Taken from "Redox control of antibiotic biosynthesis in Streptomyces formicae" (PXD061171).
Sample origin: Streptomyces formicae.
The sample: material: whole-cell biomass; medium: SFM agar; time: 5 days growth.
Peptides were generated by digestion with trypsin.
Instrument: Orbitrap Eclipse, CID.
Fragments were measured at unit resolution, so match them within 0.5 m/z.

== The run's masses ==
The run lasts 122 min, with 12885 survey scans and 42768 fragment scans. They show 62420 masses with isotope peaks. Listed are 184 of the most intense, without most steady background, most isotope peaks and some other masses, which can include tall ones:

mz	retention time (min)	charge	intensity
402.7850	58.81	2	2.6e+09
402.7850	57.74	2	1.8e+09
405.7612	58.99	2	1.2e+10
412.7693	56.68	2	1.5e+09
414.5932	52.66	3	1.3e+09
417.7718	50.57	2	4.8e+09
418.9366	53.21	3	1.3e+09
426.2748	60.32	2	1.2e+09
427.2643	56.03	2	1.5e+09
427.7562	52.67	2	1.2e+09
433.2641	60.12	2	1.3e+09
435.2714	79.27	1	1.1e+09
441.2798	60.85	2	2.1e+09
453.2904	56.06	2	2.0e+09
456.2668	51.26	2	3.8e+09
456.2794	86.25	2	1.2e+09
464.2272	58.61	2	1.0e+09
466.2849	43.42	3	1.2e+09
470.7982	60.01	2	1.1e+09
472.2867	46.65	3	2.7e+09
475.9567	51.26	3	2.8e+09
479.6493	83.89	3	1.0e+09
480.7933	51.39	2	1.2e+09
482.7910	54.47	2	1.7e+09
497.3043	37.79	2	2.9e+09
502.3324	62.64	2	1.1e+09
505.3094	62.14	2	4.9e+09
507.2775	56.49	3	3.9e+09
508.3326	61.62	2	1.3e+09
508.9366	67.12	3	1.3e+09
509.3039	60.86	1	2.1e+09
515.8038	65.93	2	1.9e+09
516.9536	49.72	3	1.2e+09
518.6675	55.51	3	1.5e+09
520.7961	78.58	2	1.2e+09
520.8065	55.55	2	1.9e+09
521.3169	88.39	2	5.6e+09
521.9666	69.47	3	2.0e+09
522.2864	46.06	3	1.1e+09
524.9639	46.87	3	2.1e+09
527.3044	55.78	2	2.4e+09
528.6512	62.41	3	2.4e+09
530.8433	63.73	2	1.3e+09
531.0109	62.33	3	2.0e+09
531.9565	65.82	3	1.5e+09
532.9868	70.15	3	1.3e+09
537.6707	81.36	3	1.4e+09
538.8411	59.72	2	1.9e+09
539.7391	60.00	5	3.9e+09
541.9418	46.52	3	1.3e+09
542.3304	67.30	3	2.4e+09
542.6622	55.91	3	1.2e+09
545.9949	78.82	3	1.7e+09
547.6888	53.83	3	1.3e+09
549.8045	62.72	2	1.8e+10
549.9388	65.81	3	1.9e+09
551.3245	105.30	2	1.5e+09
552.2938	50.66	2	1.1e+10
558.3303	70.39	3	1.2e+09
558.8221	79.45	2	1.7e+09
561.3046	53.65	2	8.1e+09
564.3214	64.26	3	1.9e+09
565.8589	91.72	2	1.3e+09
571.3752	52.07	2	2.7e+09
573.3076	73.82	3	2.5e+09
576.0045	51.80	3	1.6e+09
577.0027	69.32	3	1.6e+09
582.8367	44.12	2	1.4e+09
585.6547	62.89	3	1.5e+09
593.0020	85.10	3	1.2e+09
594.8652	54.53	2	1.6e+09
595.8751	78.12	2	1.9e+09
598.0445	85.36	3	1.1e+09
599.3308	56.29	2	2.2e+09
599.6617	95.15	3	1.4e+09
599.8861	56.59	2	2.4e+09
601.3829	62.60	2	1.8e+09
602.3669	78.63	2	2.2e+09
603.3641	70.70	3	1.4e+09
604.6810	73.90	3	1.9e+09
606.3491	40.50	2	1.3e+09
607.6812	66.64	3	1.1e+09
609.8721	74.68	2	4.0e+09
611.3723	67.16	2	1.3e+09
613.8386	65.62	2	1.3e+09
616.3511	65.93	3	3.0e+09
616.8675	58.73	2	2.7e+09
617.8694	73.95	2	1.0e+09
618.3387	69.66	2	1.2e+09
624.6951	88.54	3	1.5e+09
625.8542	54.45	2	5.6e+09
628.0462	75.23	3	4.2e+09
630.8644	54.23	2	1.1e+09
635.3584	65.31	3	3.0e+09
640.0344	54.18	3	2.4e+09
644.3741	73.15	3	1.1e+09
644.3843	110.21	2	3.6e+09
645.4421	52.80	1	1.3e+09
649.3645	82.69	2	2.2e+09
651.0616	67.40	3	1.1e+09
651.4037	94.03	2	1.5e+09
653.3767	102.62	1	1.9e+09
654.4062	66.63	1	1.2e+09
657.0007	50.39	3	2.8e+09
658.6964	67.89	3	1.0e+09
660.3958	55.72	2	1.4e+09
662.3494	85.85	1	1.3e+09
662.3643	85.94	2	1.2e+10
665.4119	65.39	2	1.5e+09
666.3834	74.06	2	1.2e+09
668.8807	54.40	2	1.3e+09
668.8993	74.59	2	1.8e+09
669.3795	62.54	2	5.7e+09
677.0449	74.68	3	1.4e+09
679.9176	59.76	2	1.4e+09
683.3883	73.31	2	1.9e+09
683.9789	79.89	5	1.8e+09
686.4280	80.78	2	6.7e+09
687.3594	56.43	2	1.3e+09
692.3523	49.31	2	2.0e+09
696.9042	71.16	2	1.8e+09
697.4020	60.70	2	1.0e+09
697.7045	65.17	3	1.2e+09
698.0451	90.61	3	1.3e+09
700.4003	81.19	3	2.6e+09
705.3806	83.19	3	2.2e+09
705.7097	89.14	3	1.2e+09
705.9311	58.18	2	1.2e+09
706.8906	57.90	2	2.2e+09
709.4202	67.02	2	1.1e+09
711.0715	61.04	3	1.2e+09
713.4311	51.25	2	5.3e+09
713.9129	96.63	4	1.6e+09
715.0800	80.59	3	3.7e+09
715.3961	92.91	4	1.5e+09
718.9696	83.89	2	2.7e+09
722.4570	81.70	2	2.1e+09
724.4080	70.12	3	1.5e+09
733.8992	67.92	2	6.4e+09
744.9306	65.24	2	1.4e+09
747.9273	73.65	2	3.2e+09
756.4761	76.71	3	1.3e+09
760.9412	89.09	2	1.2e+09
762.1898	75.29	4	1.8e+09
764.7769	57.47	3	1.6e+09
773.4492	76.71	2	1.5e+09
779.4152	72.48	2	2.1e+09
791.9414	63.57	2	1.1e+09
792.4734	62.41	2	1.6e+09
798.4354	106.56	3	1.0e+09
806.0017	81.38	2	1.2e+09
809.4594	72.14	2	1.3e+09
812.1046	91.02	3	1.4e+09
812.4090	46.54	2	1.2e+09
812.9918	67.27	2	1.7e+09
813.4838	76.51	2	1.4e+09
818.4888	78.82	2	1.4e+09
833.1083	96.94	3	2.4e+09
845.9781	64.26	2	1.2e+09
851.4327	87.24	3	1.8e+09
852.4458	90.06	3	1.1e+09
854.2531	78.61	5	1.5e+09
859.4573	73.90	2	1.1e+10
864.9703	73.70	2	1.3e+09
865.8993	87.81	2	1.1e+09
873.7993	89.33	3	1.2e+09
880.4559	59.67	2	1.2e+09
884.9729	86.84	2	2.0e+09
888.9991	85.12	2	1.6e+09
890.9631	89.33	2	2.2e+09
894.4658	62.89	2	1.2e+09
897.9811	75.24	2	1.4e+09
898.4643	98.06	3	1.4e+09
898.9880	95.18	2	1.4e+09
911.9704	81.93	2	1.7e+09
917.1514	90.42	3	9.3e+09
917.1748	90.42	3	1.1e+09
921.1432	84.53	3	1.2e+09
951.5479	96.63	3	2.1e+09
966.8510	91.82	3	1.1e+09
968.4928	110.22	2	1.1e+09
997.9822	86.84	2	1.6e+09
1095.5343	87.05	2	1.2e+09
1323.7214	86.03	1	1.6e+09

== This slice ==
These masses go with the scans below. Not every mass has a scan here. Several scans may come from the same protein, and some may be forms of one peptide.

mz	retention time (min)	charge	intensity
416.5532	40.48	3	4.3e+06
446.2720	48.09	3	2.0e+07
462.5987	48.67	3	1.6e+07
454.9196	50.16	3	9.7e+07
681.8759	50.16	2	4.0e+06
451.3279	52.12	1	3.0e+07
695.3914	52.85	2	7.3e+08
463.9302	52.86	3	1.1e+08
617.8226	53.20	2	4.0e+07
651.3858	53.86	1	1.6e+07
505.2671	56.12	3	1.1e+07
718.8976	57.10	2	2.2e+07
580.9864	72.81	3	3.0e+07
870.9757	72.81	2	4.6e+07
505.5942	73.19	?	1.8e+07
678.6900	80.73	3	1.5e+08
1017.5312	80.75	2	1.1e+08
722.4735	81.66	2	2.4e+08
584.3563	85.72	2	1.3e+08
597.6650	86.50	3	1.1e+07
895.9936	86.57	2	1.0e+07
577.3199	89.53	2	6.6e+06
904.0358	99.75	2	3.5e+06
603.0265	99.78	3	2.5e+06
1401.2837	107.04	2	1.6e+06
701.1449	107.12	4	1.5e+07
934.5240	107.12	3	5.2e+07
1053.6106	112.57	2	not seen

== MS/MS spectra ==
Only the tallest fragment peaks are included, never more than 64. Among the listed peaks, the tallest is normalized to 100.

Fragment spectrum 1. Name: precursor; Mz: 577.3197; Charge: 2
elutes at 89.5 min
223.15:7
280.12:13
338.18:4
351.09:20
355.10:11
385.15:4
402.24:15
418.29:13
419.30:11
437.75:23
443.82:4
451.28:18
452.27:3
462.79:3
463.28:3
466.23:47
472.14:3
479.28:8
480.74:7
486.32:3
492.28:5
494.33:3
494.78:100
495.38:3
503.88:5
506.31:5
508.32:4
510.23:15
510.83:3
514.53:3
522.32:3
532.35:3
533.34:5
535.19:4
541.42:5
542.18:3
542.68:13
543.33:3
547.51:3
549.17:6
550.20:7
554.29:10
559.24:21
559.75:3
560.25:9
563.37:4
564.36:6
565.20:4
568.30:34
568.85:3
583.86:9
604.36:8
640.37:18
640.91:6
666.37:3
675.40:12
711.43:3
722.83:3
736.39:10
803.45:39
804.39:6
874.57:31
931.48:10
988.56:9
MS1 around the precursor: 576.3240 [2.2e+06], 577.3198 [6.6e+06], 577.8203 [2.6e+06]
Leading candidate: (tmtpro)-IWAQAGGF, 0.99
Source protein: Alpha-glucosides-binding periplasmic protein AglE (KY5_3136, A0A291Q9P4)
Ions assigned: b4 at 803.45, precursor-H2O 2+ at 568.30, b5 at 874.57, y4 at 351.09, b1 at 418.29, y3 at 280.12, b3 at 675.40, y7 at 736.39, b6 at 931.48, b7 at 988.56, y5 at 479.28, b2 at 604.36, y2 at 223.15, y6 at 550.20, b4 isotope at 804.39

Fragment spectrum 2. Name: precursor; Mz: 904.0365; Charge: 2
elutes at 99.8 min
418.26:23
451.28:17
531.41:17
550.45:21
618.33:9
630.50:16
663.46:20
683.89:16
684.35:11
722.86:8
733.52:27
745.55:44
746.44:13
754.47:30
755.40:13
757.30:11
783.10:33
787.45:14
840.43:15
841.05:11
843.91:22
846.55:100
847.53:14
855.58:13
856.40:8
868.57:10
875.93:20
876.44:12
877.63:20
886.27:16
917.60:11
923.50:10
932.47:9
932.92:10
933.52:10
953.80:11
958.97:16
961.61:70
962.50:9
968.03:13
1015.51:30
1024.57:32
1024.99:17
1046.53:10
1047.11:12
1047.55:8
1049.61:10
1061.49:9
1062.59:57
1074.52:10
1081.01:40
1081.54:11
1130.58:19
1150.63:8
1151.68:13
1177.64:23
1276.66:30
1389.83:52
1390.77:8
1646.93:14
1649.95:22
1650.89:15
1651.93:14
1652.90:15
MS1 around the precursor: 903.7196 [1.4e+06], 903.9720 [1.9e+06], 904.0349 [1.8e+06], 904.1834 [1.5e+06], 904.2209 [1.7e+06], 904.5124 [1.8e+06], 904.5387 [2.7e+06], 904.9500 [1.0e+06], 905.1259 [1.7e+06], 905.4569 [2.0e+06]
Leading candidate: (tmtpro)-IIVDTDGALILGFR, 0.75 / another sequence or form, 0.25
Source protein: SD-repeat containing protein B domain-containing protein (KY5_0206c, A0A291Q152), if the peptide is right
Ions assigned: y8 or b5 at 846.55, y9 or b6 at 961.61, y10 at 1062.59, y13 at 1389.83, b4 at 745.55, y12 at 1276.66, y11 at 1177.64, b1 at 418.26, b2 at 531.41, b3 at 630.50, b4 isotope at 746.44, a6 at 933.52, y13 isotope at 1390.77

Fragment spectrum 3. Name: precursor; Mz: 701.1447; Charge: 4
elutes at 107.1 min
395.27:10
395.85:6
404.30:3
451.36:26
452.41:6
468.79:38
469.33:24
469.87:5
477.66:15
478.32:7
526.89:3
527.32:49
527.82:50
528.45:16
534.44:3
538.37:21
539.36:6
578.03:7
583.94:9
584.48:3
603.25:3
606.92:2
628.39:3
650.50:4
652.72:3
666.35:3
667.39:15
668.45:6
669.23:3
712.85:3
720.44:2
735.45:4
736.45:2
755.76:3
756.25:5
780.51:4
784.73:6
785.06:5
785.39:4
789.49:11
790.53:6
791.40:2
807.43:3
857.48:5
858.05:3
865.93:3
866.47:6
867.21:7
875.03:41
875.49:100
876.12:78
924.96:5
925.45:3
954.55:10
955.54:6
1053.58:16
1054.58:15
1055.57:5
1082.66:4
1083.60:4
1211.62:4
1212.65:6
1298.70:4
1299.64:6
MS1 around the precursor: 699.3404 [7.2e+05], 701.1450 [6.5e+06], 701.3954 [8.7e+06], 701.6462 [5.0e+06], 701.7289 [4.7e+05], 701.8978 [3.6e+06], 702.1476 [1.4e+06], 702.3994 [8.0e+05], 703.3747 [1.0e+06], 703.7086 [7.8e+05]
Leading candidate: (tmtpro)-TGASVSFVPAQDPIISFLESK(tmtpro), 0.99
Source protein: Alpha-glucosides-binding periplasmic protein AglE (KY5_3136, A0A291Q9P4)
Ions assigned: b8 2+ at 527.32, y13 2+ at 875.03, y1 at 451.36, y2 at 538.37, b8 at 1053.58, y3 at 667.39, b6-H2O at 789.49, b7 at 954.55, y1 isotope at 452.41, b6-H2O isotope at 790.53, b7 isotope at 955.54, y2 isotope at 539.36, y3 isotope at 668.45, y4 at 780.51, b3 at 534.44, b6 at 807.43, b5 at 720.44

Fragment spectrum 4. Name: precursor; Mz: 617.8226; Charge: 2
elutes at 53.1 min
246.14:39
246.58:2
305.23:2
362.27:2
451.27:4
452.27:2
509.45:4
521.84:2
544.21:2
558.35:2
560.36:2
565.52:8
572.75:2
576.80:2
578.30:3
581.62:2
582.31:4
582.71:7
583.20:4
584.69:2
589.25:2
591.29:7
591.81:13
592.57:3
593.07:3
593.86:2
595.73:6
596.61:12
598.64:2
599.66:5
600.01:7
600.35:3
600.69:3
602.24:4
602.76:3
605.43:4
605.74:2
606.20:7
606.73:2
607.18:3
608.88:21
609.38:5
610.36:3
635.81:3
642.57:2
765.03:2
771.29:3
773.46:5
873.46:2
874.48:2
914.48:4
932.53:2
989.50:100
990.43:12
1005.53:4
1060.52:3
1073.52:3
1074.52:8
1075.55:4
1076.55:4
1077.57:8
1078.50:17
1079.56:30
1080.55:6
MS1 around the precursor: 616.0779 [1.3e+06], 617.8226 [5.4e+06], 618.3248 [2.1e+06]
Leading candidate: (tmtpro)-GFTYTDAR, 0.99
Source protein: Purple acid phosphatase/fibronectin domain protein (KY5_7861, A0A291QME8)
Ions assigned: b6 at 989.50, y2 at 246.14, precursor-H2O 2+ at 608.88, b6 isotope at 990.43, b4 at 773.46, a3 at 582.31, b2 at 509.45, b7 at 1060.52, b5 at 874.48

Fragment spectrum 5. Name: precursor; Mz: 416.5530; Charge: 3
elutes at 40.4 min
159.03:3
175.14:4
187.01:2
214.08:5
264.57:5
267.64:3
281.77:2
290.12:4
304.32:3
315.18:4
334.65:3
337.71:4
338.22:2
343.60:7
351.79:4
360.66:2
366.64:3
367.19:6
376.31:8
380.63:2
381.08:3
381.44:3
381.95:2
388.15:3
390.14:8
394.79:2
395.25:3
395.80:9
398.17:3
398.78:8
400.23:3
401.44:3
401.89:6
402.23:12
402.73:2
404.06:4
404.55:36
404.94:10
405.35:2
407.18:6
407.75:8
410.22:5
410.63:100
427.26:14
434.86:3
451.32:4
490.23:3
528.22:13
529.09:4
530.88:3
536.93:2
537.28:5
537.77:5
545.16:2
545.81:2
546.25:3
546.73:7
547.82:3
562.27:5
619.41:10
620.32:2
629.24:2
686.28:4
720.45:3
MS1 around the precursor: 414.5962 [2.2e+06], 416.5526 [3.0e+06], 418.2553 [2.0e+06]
Leading candidate: (tmtpro)-AWGTTHDR, 0.99
Source protein: Glycoamylase-like domain-containing protein (KY5_5195c, A0A291QFH8)
Ions assigned: precursor-H2O 3+ at 410.63, y3 at 427.26, y4 at 528.22, b5-H2O 2+ at 402.23, b3 at 619.41, b1 at 376.31, y1 at 175.14, y4 isotope at 529.09, y2 at 290.12, y6 at 686.28, b4 at 720.45, b3 isotope at 620.32

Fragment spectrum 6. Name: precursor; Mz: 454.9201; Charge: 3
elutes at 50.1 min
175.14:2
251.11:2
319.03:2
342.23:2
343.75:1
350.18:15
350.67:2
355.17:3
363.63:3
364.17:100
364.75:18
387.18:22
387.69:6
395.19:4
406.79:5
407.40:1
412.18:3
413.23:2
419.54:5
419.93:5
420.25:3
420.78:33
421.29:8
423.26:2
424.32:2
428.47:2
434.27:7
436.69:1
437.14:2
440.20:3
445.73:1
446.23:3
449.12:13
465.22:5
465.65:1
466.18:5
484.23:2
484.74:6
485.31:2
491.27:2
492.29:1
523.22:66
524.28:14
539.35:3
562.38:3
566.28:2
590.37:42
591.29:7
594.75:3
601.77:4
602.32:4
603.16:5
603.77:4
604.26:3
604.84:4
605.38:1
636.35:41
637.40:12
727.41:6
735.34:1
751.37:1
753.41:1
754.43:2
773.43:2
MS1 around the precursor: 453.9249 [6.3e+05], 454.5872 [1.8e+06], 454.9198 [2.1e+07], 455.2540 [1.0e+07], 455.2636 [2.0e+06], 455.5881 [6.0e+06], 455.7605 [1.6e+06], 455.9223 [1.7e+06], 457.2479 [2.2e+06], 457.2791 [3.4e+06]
Leading candidate: (tmtpro)-EGVHLGAYGR, 0.99
Source protein: Uncharacterized protein (KY5_5258, A0A291QFI8)
Ions assigned: b4 2+ at 364.17, y5 at 523.22, b3 at 590.37, y6 at 636.35, b5 2+ at 420.78, y7 2+ at 387.18, y5 isotope at 524.28, y6 isotope at 637.40, b1 at 434.27, b3 isotope at 591.29, b4 at 727.41, b7 2+ at 484.74, y9 2+ at 465.22, y3 at 395.19, a3 at 562.38, b8 2+ at 566.28, b2 at 491.27, y7 at 773.43

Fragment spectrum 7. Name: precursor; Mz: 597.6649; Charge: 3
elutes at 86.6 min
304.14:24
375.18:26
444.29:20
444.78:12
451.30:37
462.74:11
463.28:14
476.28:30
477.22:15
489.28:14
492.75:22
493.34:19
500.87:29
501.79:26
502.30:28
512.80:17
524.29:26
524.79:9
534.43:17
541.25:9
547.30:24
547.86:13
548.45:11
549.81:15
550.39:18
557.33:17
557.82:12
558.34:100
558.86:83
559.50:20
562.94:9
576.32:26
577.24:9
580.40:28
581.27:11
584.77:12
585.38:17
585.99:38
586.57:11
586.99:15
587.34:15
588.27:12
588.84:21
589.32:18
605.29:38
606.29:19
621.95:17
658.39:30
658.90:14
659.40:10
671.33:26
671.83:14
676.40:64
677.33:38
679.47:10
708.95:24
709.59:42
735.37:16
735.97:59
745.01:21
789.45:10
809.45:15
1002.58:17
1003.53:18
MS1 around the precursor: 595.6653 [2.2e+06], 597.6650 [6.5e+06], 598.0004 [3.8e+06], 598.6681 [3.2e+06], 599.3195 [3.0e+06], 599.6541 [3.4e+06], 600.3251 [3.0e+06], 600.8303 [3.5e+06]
Leading candidate: (tmtpro)-LASPLTDLAETAER, 0.99
Source protein: histidine kinase (J4032_32335, A0ABY3WW69)
Ions assigned: b8 2+ or b3-H2O at 558.34, y6 at 676.40, y5 at 605.29, y4 at 476.28, b10 2+ or y6-H2O at 658.39, y3 at 375.18, b3 at 576.32, y2 at 304.14, b11 2+ at 708.95, y5 isotope at 606.29, b7 at 1002.58, b2 at 489.28, y7 at 789.45, b3 isotope at 577.24

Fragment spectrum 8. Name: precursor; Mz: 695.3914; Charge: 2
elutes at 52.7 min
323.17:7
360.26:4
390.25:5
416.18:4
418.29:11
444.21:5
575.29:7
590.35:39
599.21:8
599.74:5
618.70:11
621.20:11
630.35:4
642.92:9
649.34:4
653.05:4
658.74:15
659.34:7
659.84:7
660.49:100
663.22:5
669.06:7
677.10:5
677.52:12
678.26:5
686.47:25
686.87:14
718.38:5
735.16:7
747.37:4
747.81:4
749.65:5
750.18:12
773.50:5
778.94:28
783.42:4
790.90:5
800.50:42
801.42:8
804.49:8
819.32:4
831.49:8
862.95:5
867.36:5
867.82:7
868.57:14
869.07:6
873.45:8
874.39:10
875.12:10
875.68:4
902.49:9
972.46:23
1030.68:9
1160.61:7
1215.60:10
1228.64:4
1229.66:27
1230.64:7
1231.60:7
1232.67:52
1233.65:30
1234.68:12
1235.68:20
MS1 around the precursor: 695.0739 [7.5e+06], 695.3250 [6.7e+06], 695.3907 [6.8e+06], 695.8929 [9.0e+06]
Leading candidate: (tmtpro)-LGDQLAQGQR, 0.99
Source protein: SD-repeat containing protein B domain-containing protein (KY5_0206c, A0A291Q152)
Ions assigned: y7 at 800.50, b3 at 590.35, precursor-H2O 2+ at 686.47, y9 at 972.46, b1 at 418.29, b9 at 1215.60, b6 at 902.49, b7 at 1030.68, y7 isotope at 801.42, b5 at 831.49, b4 at 718.38, a1 at 390.25, y3 at 360.26, y7-NH3 at 783.42

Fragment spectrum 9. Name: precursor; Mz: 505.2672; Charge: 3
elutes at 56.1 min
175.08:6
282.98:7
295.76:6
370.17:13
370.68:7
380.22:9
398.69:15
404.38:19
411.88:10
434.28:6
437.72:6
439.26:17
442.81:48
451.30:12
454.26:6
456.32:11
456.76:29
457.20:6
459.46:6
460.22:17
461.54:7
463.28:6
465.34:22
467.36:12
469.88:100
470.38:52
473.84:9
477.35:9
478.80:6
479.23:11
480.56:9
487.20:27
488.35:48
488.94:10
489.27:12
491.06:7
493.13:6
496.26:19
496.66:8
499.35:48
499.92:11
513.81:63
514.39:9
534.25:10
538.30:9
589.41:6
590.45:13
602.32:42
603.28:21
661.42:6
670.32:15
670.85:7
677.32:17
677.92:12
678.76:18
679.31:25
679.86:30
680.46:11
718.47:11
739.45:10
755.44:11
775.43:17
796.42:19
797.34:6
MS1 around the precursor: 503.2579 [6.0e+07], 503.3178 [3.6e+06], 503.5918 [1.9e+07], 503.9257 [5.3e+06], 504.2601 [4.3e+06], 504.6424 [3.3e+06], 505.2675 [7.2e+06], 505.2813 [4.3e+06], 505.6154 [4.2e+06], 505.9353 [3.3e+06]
Leading candidate: (tmtpro)-VWQGHYTYR, 0.99
Source protein: Glycoamylase-like domain-containing protein (KY5_5195c, A0A291QFH8)
Ions assigned: precursor-H2O 3+ at 499.35, y4 at 602.32, b5 2+ at 456.76, y4 isotope at 603.28, b1 at 404.38, y6 at 796.42, y3 at 439.26, b4 at 775.43, b8 2+ at 670.32, y6 2+ at 398.69, b2 at 590.45, y5 2+ at 370.17, b3 at 718.47, y5 at 739.45, b6 2+ at 538.30, y6 isotope at 797.34, y1 at 175.08, b8-H2O 2+ at 661.42

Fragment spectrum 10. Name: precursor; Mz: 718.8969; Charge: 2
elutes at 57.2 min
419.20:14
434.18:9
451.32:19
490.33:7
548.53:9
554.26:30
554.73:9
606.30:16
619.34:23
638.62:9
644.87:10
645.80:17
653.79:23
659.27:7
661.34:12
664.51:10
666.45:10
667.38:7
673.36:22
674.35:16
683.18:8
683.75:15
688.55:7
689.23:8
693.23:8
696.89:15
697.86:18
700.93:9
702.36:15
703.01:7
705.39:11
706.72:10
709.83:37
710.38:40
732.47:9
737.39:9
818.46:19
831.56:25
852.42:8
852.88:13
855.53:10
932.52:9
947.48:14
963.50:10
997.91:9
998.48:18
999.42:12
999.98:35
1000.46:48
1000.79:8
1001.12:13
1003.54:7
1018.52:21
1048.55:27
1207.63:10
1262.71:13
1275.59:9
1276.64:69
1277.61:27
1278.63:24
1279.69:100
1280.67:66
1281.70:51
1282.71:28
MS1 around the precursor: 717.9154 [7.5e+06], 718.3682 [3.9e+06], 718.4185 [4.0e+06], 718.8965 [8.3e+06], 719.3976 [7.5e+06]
Leading candidate: (tmtpro)-NAELVTAC(cam)VR, 0.99
Source protein: SD-repeat containing protein B domain-containing protein (KY5_0206c, A0A291Q152)
Ions assigned: precursor-H2O 2+ at 710.38, b5 at 831.56, b3 at 619.34, y9 at 1018.52, y7 at 818.46, y5 at 606.30, b1 at 419.20, y8 at 947.48, b9 at 1262.71, y6 at 705.39, y3 at 434.18, b4 at 732.47, b6 at 932.52, b7 at 1003.54, b2 at 490.33

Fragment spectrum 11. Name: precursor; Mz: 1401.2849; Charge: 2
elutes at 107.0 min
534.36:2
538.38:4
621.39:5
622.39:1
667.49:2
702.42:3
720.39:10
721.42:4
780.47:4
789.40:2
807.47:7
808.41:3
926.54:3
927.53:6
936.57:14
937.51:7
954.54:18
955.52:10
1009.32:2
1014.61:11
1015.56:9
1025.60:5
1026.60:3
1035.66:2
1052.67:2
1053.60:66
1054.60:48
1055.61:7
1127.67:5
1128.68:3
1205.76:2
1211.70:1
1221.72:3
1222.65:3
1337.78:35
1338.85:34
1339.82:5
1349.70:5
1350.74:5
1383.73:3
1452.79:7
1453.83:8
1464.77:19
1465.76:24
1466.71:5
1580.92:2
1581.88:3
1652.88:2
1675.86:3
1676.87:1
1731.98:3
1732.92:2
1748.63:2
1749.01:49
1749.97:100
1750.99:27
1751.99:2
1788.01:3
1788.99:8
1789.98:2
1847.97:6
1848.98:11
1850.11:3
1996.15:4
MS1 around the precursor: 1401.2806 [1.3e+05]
The same neutral mass as scan 3, at another charge and at about the same time. The peaks in common include scan 3's b3, b5, b6, b7, b8, y2, y3 and y4.
Leading candidate: (tmtpro)-TGASVSFVPAQDPIISFLESK(tmtpro), 0.99
Source protein: Alpha-glucosides-binding periplasmic protein AglE (KY5_3136, A0A291Q9P4)
Ions assigned: b8 at 1053.60, y13 at 1749.01, b8 isotope at 1054.60, y9 at 1337.78, y9 isotope at 1338.85, b12 at 1464.77, b7 at 954.54, b7-H2O at 936.57, y6 at 1014.61, b5 at 720.39, b7 isotope at 955.52, b6 at 807.47, y10 at 1452.79, y5 at 927.53, y14 at 1847.97, y7 at 1127.67, b11 at 1349.70, b11 isotope at 1350.74, b4 at 621.39, a8 at 1025.60, y2 at 538.38, b5 isotope at 721.42, y4 at 780.47, y7 isotope at 1128.68, a7 at 926.54, y13-NH3 at 1731.98, b15 at 1788.01, b10 at 1221.72, b5-H2O at 702.42, b6 isotope at 808.41, y3 at 667.49, b8-H2O at 1035.66, y13-NH3 isotope at 1732.92, y11 at 1580.92, b6-H2O at 789.40, b3 at 534.36, b4 isotope at 622.39

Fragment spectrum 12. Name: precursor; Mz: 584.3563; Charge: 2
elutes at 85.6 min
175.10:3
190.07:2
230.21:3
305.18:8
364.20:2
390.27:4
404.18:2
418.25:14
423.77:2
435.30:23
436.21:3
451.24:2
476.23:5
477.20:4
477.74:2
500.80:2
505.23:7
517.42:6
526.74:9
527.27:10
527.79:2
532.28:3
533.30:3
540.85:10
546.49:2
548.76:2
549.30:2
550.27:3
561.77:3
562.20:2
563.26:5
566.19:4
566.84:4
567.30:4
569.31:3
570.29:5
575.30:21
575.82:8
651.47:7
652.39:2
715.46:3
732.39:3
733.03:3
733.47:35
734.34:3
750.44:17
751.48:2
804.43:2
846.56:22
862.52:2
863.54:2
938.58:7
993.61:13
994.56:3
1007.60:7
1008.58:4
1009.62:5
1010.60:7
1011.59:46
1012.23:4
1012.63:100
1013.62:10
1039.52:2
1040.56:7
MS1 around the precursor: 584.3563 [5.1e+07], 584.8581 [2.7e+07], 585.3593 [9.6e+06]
Leading candidate: (tmtpro)-IVSEIFR, 0.95
Source protein: Purple acid phosphatase/fibronectin domain protein (KY5_7861, A0A291QME8)
Ions assigned: b4 at 733.47, y3 at 435.30, b5 at 846.56, precursor-H2O 2+ at 575.30, y6 at 750.44, b1 or y3-NH3 at 418.25, b6 at 993.61, y2-NH3 at 305.18, y5 at 651.47, b2 at 517.42, a1 at 390.27, y1 at 175.10, y3 isotope at 436.21, b4 isotope at 734.34, y6-H2O at 732.39, b6 isotope at 994.56, b4-H2O at 715.46, y6 isotope at 751.48, y5 isotope at 652.39

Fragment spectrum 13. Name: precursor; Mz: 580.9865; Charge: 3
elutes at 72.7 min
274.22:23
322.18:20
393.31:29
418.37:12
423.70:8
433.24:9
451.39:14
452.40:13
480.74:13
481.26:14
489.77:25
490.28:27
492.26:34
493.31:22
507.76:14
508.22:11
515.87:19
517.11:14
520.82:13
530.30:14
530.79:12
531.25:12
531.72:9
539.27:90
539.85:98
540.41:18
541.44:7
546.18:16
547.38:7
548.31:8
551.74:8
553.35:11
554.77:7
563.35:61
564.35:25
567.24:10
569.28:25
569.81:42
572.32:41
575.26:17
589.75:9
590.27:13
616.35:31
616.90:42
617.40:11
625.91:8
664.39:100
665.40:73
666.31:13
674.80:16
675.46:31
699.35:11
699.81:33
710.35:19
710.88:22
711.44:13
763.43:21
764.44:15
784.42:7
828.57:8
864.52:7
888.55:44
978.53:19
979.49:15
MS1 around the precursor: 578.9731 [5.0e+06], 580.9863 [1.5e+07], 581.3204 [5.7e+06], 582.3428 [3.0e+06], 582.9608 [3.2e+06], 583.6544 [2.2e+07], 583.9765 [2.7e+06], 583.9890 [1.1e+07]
Leading candidate: (tmtpro)-ITEDTNVTAVAFR, 0.99
Source protein: Purple acid phosphatase/fibronectin domain protein (KY5_7861, A0A291QME8)
Ions assigned: y6 at 664.39, b7 2+ at 539.27, y5 at 563.35, y4 at 492.26, b9-H2O 2+ at 616.35, y3 at 393.31, y5 isotope at 564.35, y9 2+ or b6 2+ at 489.77, b11 2+ at 710.88, b4 or y7 at 763.43, y2 at 322.18, y9 or b6 at 978.53, precursor-H2O 3+ at 575.26, b10 2+ at 674.80, b7-H2O 2+ at 530.30, b6-H2O 2+ or y9-H2O 2+ at 480.74, b1 at 418.37, b8 2+ at 589.75, b12 2+ at 784.42, b5 at 864.52

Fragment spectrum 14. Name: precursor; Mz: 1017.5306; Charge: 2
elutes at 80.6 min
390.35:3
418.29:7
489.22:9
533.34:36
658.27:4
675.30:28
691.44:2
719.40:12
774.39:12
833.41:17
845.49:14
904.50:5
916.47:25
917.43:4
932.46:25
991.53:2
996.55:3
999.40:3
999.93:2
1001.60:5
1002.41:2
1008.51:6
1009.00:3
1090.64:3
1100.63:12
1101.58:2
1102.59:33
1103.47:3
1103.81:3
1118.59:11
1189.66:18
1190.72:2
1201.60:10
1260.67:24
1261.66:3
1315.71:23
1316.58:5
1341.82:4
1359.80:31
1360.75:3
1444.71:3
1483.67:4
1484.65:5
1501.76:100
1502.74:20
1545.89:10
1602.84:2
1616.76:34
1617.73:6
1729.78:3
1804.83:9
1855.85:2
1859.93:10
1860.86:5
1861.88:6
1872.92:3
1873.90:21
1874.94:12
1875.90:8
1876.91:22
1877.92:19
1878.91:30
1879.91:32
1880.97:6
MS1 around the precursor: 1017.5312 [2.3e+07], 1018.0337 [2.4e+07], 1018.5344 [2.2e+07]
Leading candidate: (tmtpro)-LDGENVSVAAVWGGAER, 0.99
Source protein: Alpha-glucosides-binding periplasmic protein AglE (KY5_3136, A0A291Q9P4)
Ions assigned: y15 at 1501.76, b2 at 533.34, y16 at 1616.76, y11 at 1102.59, b11 at 1359.80, y6 at 675.30, y9 at 916.47, b6 at 932.46, b10 at 1260.67, y13 at 1315.71, y15 isotope at 1502.74, b9 at 1189.66, b5 at 833.41, y8 at 845.49, y7 at 774.39, b4 at 719.40, b8-H2O at 1100.63, b8 at 1118.59, b12 at 1545.89, y12 at 1201.60, b16 at 1859.93, y5 at 489.22, b1 at 418.29, precursor-H2O 2+ at 1008.51, y16 isotope at 1617.73, b16 isotope at 1860.86, a6 at 904.50, b7-H2O at 1001.60, y15-NH3 at 1484.65, y13 isotope at 1316.58, y9 isotope at 917.43, b11-H2O at 1341.82, y15-H2O at 1483.67, y14 at 1444.71, b11 isotope at 1360.75, y11 isotope at 1103.47, b10 isotope at 1261.66, a1 at 390.35, a8 at 1090.64, b13 at 1602.84, a7 at 991.53, b9 isotope at 1190.72, a4 at 691.44

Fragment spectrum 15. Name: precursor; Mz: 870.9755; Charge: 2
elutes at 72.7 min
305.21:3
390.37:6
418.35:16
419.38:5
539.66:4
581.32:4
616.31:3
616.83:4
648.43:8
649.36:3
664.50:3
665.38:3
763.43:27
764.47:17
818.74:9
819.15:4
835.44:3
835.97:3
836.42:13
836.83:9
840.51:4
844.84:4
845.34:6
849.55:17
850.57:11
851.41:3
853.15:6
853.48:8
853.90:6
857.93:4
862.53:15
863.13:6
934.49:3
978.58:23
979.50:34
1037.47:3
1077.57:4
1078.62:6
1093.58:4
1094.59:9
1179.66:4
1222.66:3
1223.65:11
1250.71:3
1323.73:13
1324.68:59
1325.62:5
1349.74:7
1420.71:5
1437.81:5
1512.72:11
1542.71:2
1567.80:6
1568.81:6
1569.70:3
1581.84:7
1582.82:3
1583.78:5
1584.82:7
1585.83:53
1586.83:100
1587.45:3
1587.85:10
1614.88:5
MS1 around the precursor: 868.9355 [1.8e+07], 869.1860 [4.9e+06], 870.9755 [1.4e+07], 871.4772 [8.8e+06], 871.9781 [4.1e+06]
Leading candidate: (tmtpro)-ITEDTNVTAVAFR, 0.90
Source protein: Purple acid phosphatase/fibronectin domain protein (KY5_7861, A0A291QME8)
Ions assigned: b4 or y7 at 763.43, y9 or b6 at 978.58, b1 at 418.35, y12 at 1323.73, a5 at 836.42, b3 at 648.43, a1 at 390.37, b1 isotope at 419.38, y10 at 1093.58, b7 at 1077.57, y11 at 1222.66, b3 isotope at 649.36, y2-NH3 at 305.21, y6 at 664.50

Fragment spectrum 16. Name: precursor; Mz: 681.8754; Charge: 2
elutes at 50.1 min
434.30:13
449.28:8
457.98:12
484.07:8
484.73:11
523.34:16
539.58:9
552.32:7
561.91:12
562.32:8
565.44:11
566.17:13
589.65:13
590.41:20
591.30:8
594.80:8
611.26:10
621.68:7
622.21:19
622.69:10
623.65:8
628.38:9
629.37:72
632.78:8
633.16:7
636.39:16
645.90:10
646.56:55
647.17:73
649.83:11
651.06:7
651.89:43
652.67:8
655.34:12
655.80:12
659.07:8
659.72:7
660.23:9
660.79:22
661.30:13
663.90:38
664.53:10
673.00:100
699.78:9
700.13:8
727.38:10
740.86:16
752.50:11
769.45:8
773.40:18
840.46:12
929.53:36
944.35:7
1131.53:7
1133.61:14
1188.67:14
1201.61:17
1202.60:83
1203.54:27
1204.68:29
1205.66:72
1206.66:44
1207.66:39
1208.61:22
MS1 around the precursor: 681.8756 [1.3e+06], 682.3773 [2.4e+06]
The same neutral mass as scan 6, at another charge and at about the same time. Recurring here: that scan's b1, b3, b4, y5, y6 and y7.
Leading candidate: (tmtpro)-EGVHLGAYGR, 0.99
Source protein: Uncharacterized protein (KY5_5258, A0A291QFI8)
Ions assigned: precursor-H2O 2+ at 673.00, y9 at 929.53, b3 at 590.41, y7 at 773.40, y6 at 636.39, y5 at 523.34, b9 at 1188.67, b1 at 434.30, b5 at 840.46, b4 at 727.38, b3 isotope at 591.30, a3 at 562.32, b8 at 1131.53

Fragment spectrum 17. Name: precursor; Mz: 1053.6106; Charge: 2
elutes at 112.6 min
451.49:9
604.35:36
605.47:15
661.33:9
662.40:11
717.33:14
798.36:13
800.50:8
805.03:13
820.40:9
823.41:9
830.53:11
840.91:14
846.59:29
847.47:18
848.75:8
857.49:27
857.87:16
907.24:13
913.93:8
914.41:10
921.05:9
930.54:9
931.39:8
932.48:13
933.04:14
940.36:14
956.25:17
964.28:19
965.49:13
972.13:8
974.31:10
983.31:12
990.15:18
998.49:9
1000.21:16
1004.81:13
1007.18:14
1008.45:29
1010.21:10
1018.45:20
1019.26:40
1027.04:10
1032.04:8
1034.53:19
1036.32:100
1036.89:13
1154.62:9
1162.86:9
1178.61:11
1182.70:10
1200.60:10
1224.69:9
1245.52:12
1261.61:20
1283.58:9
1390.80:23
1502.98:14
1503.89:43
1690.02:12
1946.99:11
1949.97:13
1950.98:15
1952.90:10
Leading candidate: (tmtpro)-LADIIVDTDGALILGFR, 0.50 / another sequence or form, 0.50
Source protein: SD-repeat containing protein B domain-containing protein (KY5_0206c, A0A291Q152), if the peptide is right
Ions assigned: b3 at 604.35, y8 at 846.59, y8 isotope at 847.47, b4 at 717.33, y14 at 1502.98, b5 at 830.53

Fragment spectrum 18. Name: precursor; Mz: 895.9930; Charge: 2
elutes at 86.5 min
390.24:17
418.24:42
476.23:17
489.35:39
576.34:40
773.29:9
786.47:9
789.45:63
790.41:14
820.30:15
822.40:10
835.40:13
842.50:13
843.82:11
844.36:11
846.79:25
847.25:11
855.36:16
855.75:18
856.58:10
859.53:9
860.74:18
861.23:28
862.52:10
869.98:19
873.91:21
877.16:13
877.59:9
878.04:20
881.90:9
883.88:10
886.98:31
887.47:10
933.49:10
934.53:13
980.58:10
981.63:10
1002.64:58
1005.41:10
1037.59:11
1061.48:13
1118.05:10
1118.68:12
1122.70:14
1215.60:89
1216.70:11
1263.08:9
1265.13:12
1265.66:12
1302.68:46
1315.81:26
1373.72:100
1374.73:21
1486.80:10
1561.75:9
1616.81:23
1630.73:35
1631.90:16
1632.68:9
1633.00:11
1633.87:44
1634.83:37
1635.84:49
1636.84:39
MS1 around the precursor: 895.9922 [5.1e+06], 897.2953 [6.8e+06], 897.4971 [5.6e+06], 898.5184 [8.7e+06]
Same neutral mass as scan 7, at another charge and at about the same time. Shared peaks include that scan's b2, b3, b7, y4 and y7.
Leading candidate: (tmtpro)-LASPLTDLAETAER, 0.99
Source protein: histidine kinase (J4032_32335, A0ABY3WW69)
Ions assigned: y13 at 1373.72, y11 at 1215.60, y7 at 789.45, b7 at 1002.64, y12 at 1302.68, b1 at 418.24, b3 at 576.34, b2 at 489.35, precursor-H2O 2+ at 886.98, b10 at 1315.81, b13 at 1616.81, y13 isotope at 1374.73, a1 at 390.24, y4 at 476.23, y7 isotope at 790.41, y10 at 1118.68, y11 isotope at 1216.70, y9 at 1005.41, a6 at 859.53, b5 at 786.47

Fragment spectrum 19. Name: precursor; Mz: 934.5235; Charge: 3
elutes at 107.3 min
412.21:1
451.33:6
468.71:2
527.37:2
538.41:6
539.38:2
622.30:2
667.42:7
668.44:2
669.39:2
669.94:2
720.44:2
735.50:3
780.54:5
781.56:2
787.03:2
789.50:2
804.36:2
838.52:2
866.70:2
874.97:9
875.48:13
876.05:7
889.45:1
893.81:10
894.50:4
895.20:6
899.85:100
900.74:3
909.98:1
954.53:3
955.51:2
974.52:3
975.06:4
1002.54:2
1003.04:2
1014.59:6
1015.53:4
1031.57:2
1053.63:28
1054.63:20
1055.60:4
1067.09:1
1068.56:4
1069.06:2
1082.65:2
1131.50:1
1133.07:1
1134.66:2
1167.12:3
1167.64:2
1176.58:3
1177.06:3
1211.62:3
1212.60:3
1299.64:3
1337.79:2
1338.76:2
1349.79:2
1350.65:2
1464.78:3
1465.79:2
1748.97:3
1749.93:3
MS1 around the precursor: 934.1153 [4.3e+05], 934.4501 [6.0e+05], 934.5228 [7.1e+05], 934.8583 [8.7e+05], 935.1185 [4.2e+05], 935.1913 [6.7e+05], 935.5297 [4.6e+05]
Same neutral mass as scan 3, in a different charge state and at about the same time. Shared peaks include scan 3's b5, b7, b8, y1, y2, y3, y4 and y13 2+.
Leading candidate: (tmtpro)-TGASVSFVPAQDPIISFLESK(tmtpro), 0.99
Source protein: Alpha-glucosides-binding periplasmic protein AglE (KY5_3136, A0A291Q9P4)
Ions assigned: b8 at 1053.63, b8 isotope at 1054.63, y13 2+ at 875.48, y3 at 667.42, y6 at 1014.59, y1 at 451.33, y2 at 538.41, y4 at 780.54, b15 2+ at 894.50, y6 isotope at 1015.53, b18 2+ at 1068.56, b7 at 954.53, y13 isotope at 1749.93, b20-H2O 2+ at 1167.12, b12 at 1464.78, y13 at 1748.97, y3 isotope at 668.44, b6-H2O at 789.50, b11 at 1349.79, b5 at 720.44, b12 isotope at 1465.79, b7 isotope at 955.51, b11 isotope at 1350.65, y2 isotope at 539.38

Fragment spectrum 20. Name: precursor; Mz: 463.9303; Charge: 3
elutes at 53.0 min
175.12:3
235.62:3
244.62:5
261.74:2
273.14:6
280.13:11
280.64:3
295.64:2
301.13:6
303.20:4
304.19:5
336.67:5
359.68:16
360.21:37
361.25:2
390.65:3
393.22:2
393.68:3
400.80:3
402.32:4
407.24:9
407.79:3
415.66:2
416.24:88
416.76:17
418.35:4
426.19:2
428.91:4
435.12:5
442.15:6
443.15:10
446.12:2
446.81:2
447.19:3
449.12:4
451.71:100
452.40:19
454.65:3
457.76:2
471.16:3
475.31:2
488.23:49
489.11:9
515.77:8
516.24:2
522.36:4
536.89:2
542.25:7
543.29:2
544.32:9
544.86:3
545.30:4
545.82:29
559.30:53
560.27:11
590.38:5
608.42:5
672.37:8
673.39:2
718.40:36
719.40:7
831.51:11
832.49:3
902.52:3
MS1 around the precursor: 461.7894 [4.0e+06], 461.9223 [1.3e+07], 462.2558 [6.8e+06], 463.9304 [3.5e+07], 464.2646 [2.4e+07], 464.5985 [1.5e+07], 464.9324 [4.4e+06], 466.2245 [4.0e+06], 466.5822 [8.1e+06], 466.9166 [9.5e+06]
The same neutral mass as scan 8, in a different charge state and at about the same time. Recurring here: that scan's b1, b3, b4, b5, b6 and y3.
Leading candidate: (tmtpro)-LGDQLAQGQR, 0.99
Source protein: SD-repeat containing protein B domain-containing protein (KY5_0206c, A0A291Q152)
Ions assigned: b6 2+ at 451.71, b5 2+ at 416.24, y5 at 559.30, y4 at 488.23, y3 at 360.21, b4 at 718.40, b4 2+ at 359.68, y5 isotope at 560.27, y5 2+ at 280.13, b5 at 831.51, y4 isotope at 489.11, b8 2+ at 544.32, b5-H2O 2+ at 407.24, b7 2+ at 515.77, y6 at 672.37, b4 isotope at 719.40, y6 2+ at 336.67, b3 at 590.38, b9 2+ at 608.42, b1 at 418.35, y2 at 303.20, b6 at 902.52, y1 at 175.12, y7 2+ at 400.80, b5 isotope at 832.49, b2 at 475.31, y6 isotope at 673.39, y3 isotope at 361.25

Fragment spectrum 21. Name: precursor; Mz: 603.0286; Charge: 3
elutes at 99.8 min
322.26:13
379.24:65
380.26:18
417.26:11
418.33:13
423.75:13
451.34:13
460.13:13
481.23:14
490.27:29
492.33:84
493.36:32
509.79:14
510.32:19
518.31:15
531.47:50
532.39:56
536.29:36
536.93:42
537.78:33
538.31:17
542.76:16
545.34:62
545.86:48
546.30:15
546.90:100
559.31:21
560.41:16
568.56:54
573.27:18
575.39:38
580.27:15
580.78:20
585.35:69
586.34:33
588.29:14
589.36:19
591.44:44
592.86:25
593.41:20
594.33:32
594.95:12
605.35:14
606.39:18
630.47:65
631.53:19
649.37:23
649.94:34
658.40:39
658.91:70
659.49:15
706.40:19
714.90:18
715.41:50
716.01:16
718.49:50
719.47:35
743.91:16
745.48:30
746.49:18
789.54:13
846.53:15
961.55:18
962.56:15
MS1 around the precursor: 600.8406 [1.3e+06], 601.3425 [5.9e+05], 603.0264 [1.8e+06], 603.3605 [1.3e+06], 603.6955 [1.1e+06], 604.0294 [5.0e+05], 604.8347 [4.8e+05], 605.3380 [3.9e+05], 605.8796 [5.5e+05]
Leading candidate: (tmtpro)-IIVDTDGALILGFR, 0.99
Source protein: SD-repeat containing protein B domain-containing protein (KY5_0206c, A0A291Q152)
Ions assigned: y4 at 492.33, y3 at 379.24, b3 at 630.47, b8 2+ at 545.34, y6 at 718.49, b2 at 531.47, b11 2+ at 715.41, b10 2+ at 658.40, b8-H2O 2+ at 536.29, y4 isotope at 493.36, b4 at 745.48, b9-H2O 2+ at 592.86, b10-H2O 2+ at 649.37, b3 isotope at 631.53, y11 2+ at 589.36, y3 isotope at 380.26, b4 isotope at 746.49, y9 or b6 at 961.55, y8 or b5 at 846.53, b7 2+ at 509.79, y5 at 605.35, b1 at 418.33, y7 at 789.54, y2 at 322.26

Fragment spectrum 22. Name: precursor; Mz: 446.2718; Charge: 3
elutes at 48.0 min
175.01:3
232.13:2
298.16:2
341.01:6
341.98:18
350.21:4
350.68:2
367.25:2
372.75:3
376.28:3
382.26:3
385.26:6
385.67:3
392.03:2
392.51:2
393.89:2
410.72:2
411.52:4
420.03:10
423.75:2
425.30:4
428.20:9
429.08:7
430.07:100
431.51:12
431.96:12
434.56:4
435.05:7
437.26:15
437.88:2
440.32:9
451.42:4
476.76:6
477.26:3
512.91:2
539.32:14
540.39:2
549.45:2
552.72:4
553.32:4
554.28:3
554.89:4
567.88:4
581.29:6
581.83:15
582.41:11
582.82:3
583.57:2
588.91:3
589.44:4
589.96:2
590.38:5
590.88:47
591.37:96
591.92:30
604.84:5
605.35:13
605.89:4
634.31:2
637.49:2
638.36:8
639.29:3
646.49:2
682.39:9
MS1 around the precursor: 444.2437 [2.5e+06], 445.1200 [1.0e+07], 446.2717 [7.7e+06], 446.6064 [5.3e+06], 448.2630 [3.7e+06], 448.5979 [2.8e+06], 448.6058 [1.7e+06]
Leading candidate: (tmtpro)-AYVTGRPLR, 0.90
Source protein: Purple acid phosphatase/fibronectin domain protein (KY5_7861, A0A291QME8)
Ions assigned: b8 2+ at 581.83, b2 at 539.32, y6-NH3 at 682.39, precursor-H2O 3+ at 440.32, b3 at 638.36, y3 at 385.26, y1 at 175.01, b3 isotope at 639.29, b1 at 376.28, b2 isotope at 540.39

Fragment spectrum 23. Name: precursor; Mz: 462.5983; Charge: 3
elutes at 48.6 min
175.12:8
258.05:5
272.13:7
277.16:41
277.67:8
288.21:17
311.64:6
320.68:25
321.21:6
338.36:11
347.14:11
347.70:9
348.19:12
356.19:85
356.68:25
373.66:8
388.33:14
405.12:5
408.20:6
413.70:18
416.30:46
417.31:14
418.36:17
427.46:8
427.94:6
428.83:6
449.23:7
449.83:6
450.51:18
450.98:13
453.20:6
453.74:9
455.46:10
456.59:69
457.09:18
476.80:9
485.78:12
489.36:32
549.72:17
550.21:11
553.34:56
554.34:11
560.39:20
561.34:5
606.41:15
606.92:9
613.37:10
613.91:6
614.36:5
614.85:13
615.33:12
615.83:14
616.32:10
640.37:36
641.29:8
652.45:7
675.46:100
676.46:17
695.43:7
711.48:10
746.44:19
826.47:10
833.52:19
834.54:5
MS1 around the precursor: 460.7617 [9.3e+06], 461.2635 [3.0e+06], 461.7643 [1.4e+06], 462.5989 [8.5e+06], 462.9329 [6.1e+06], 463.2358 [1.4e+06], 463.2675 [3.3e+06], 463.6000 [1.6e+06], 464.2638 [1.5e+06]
Leading candidate: (tmtpro)-LAADASHQLR, 0.99
Source protein: histidine kinase (J4032_32335, A0ABY3WW69)
Ions assigned: b4 at 675.46, y6 2+ at 356.19, precursor-H2O 3+ at 456.59, y4 at 553.34, y3 at 416.30, y4 2+ at 277.16, y5 at 640.37, b2 at 489.36, y5 2+ at 320.68, b3 at 560.39, b5 at 746.44, b6 at 833.52, y7 2+ at 413.70, b8 2+ at 549.72, y2 at 288.21, b1 at 418.36, b4 isotope at 676.46, b9 2+ at 606.41, b7 2+ at 485.78, y4 isotope at 554.34, y6 at 711.48, y7 at 826.47, y1 at 175.12, b5 2+ at 373.66, y5 isotope at 641.29, y8 2+ at 449.23, b3 isotope at 561.34, b6 isotope at 834.54

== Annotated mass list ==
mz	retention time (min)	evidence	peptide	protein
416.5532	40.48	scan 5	(tmtpro)-AWGTTHDR	Glycoamylase-like domain-containing protein (A0A291QFH8)
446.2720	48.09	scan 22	(tmtpro)-AYVTGRPLR	Purple acid phosphatase/fibronectin domain protein (A0A291QME8)
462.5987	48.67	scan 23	(tmtpro)-LAADASHQLR	histidine kinase (A0ABY3WW69)
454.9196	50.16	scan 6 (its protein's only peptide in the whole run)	(tmtpro)-EGVHLGAYGR	Uncharacterized protein (A0A291QFI8) (rests on one peptide)
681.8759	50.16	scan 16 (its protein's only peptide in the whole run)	(tmtpro)-EGVHLGAYGR	Uncharacterized protein (A0A291QFI8) (rests on one peptide)
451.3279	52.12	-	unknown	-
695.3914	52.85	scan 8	(tmtpro)-LGDQLAQGQR	SD-repeat containing protein B domain-containing protein (A0A291Q152)
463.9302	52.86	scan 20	(tmtpro)-LGDQLAQGQR	SD-repeat containing protein B domain-containing protein (A0A291Q152)
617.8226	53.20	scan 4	(tmtpro)-GFTYTDAR	Purple acid phosphatase/fibronectin domain protein (A0A291QME8)
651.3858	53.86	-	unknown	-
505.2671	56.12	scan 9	(tmtpro)-VWQGHYTYR	Glycoamylase-like domain-containing protein (A0A291QFH8)
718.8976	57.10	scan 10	(tmtpro)-NAELVTAC(cam)VR	SD-repeat containing protein B domain-containing protein (A0A291Q152)
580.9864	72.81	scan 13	(tmtpro)-ITEDTNVTAVAFR	Purple acid phosphatase/fibronectin domain protein (A0A291QME8)
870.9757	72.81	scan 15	(tmtpro)-ITEDTNVTAVAFR	Purple acid phosphatase/fibronectin domain protein (A0A291QME8)
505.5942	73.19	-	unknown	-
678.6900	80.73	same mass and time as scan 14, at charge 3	(tmtpro)-LDGENVSVAAVWGGAER	Alpha-glucosides-binding periplasmic protein AglE (A0A291Q9P4)
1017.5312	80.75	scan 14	(tmtpro)-LDGENVSVAAVWGGAER	Alpha-glucosides-binding periplasmic protein AglE (A0A291Q9P4)
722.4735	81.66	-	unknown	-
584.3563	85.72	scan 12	(tmtpro)-IVSEIFR	Purple acid phosphatase/fibronectin domain protein (A0A291QME8)
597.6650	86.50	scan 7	(tmtpro)-LASPLTDLAETAER	histidine kinase (A0ABY3WW69)
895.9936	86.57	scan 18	(tmtpro)-LASPLTDLAETAER	histidine kinase (A0ABY3WW69)
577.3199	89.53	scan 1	(tmtpro)-IWAQAGGF	Alpha-glucosides-binding periplasmic protein AglE (A0A291Q9P4)
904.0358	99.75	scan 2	(tmtpro)-IIVDTDGALILGFR (uncertain)	SD-repeat containing protein B domain-containing protein (A0A291Q152), if the peptide is right
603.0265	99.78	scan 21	(tmtpro)-IIVDTDGALILGFR	SD-repeat containing protein B domain-containing protein (A0A291Q152)
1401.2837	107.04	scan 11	(tmtpro)-TGASVSFVPAQDPIISFLESK(tmtpro)	Alpha-glucosides-binding periplasmic protein AglE (A0A291Q9P4)
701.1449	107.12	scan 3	(tmtpro)-TGASVSFVPAQDPIISFLESK(tmtpro)	Alpha-glucosides-binding periplasmic protein AglE (A0A291Q9P4)
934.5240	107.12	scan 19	(tmtpro)-TGASVSFVPAQDPIISFLESK(tmtpro)	Alpha-glucosides-binding periplasmic protein AglE (A0A291Q9P4)
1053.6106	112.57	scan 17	(tmtpro)-LADIIVDTDGALILGFR (uncertain)	SD-repeat containing protein B domain-containing protein (A0A291Q152), if the peptide is right

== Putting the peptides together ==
- Scans 1, 3, 11, 14 and 19: 3 peptides of Alpha-glucosides-binding periplasmic protein AglE (KY5_3136, A0A291Q9P4). These scans cover residues 63-79, 93-113 and 374-381 of its 463 residues.
- Scans 4, 12, 13, 15 and 22: 4 peptides of Purple acid phosphatase/fibronectin domain protein (KY5_7861, A0A291QME8). These scans cover residues 88-109, 188-194 and 438-445 of its 552 residues.
- Scans 5 and 9: 2 peptides of Glycoamylase-like domain-containing protein (KY5_5195c, A0A291QFH8). These scans cover residues 281-289 and 320-327 of its 474 residues.
- Scans 7, 18 and 23: 2 peptides of histidine kinase (J4032_32335, A0ABY3WW69). These scans cover residues 151-164 and 206-215 of its 437 residues.
- Scans 8, 10, 20 and 21: 3 peptides of SD-repeat containing protein B domain-containing protein (KY5_0206c, A0A291Q152). These scans cover residues 171-180, 449-462 and 465-474 of its 953 residues. Scans 2 and 17 may belong here too.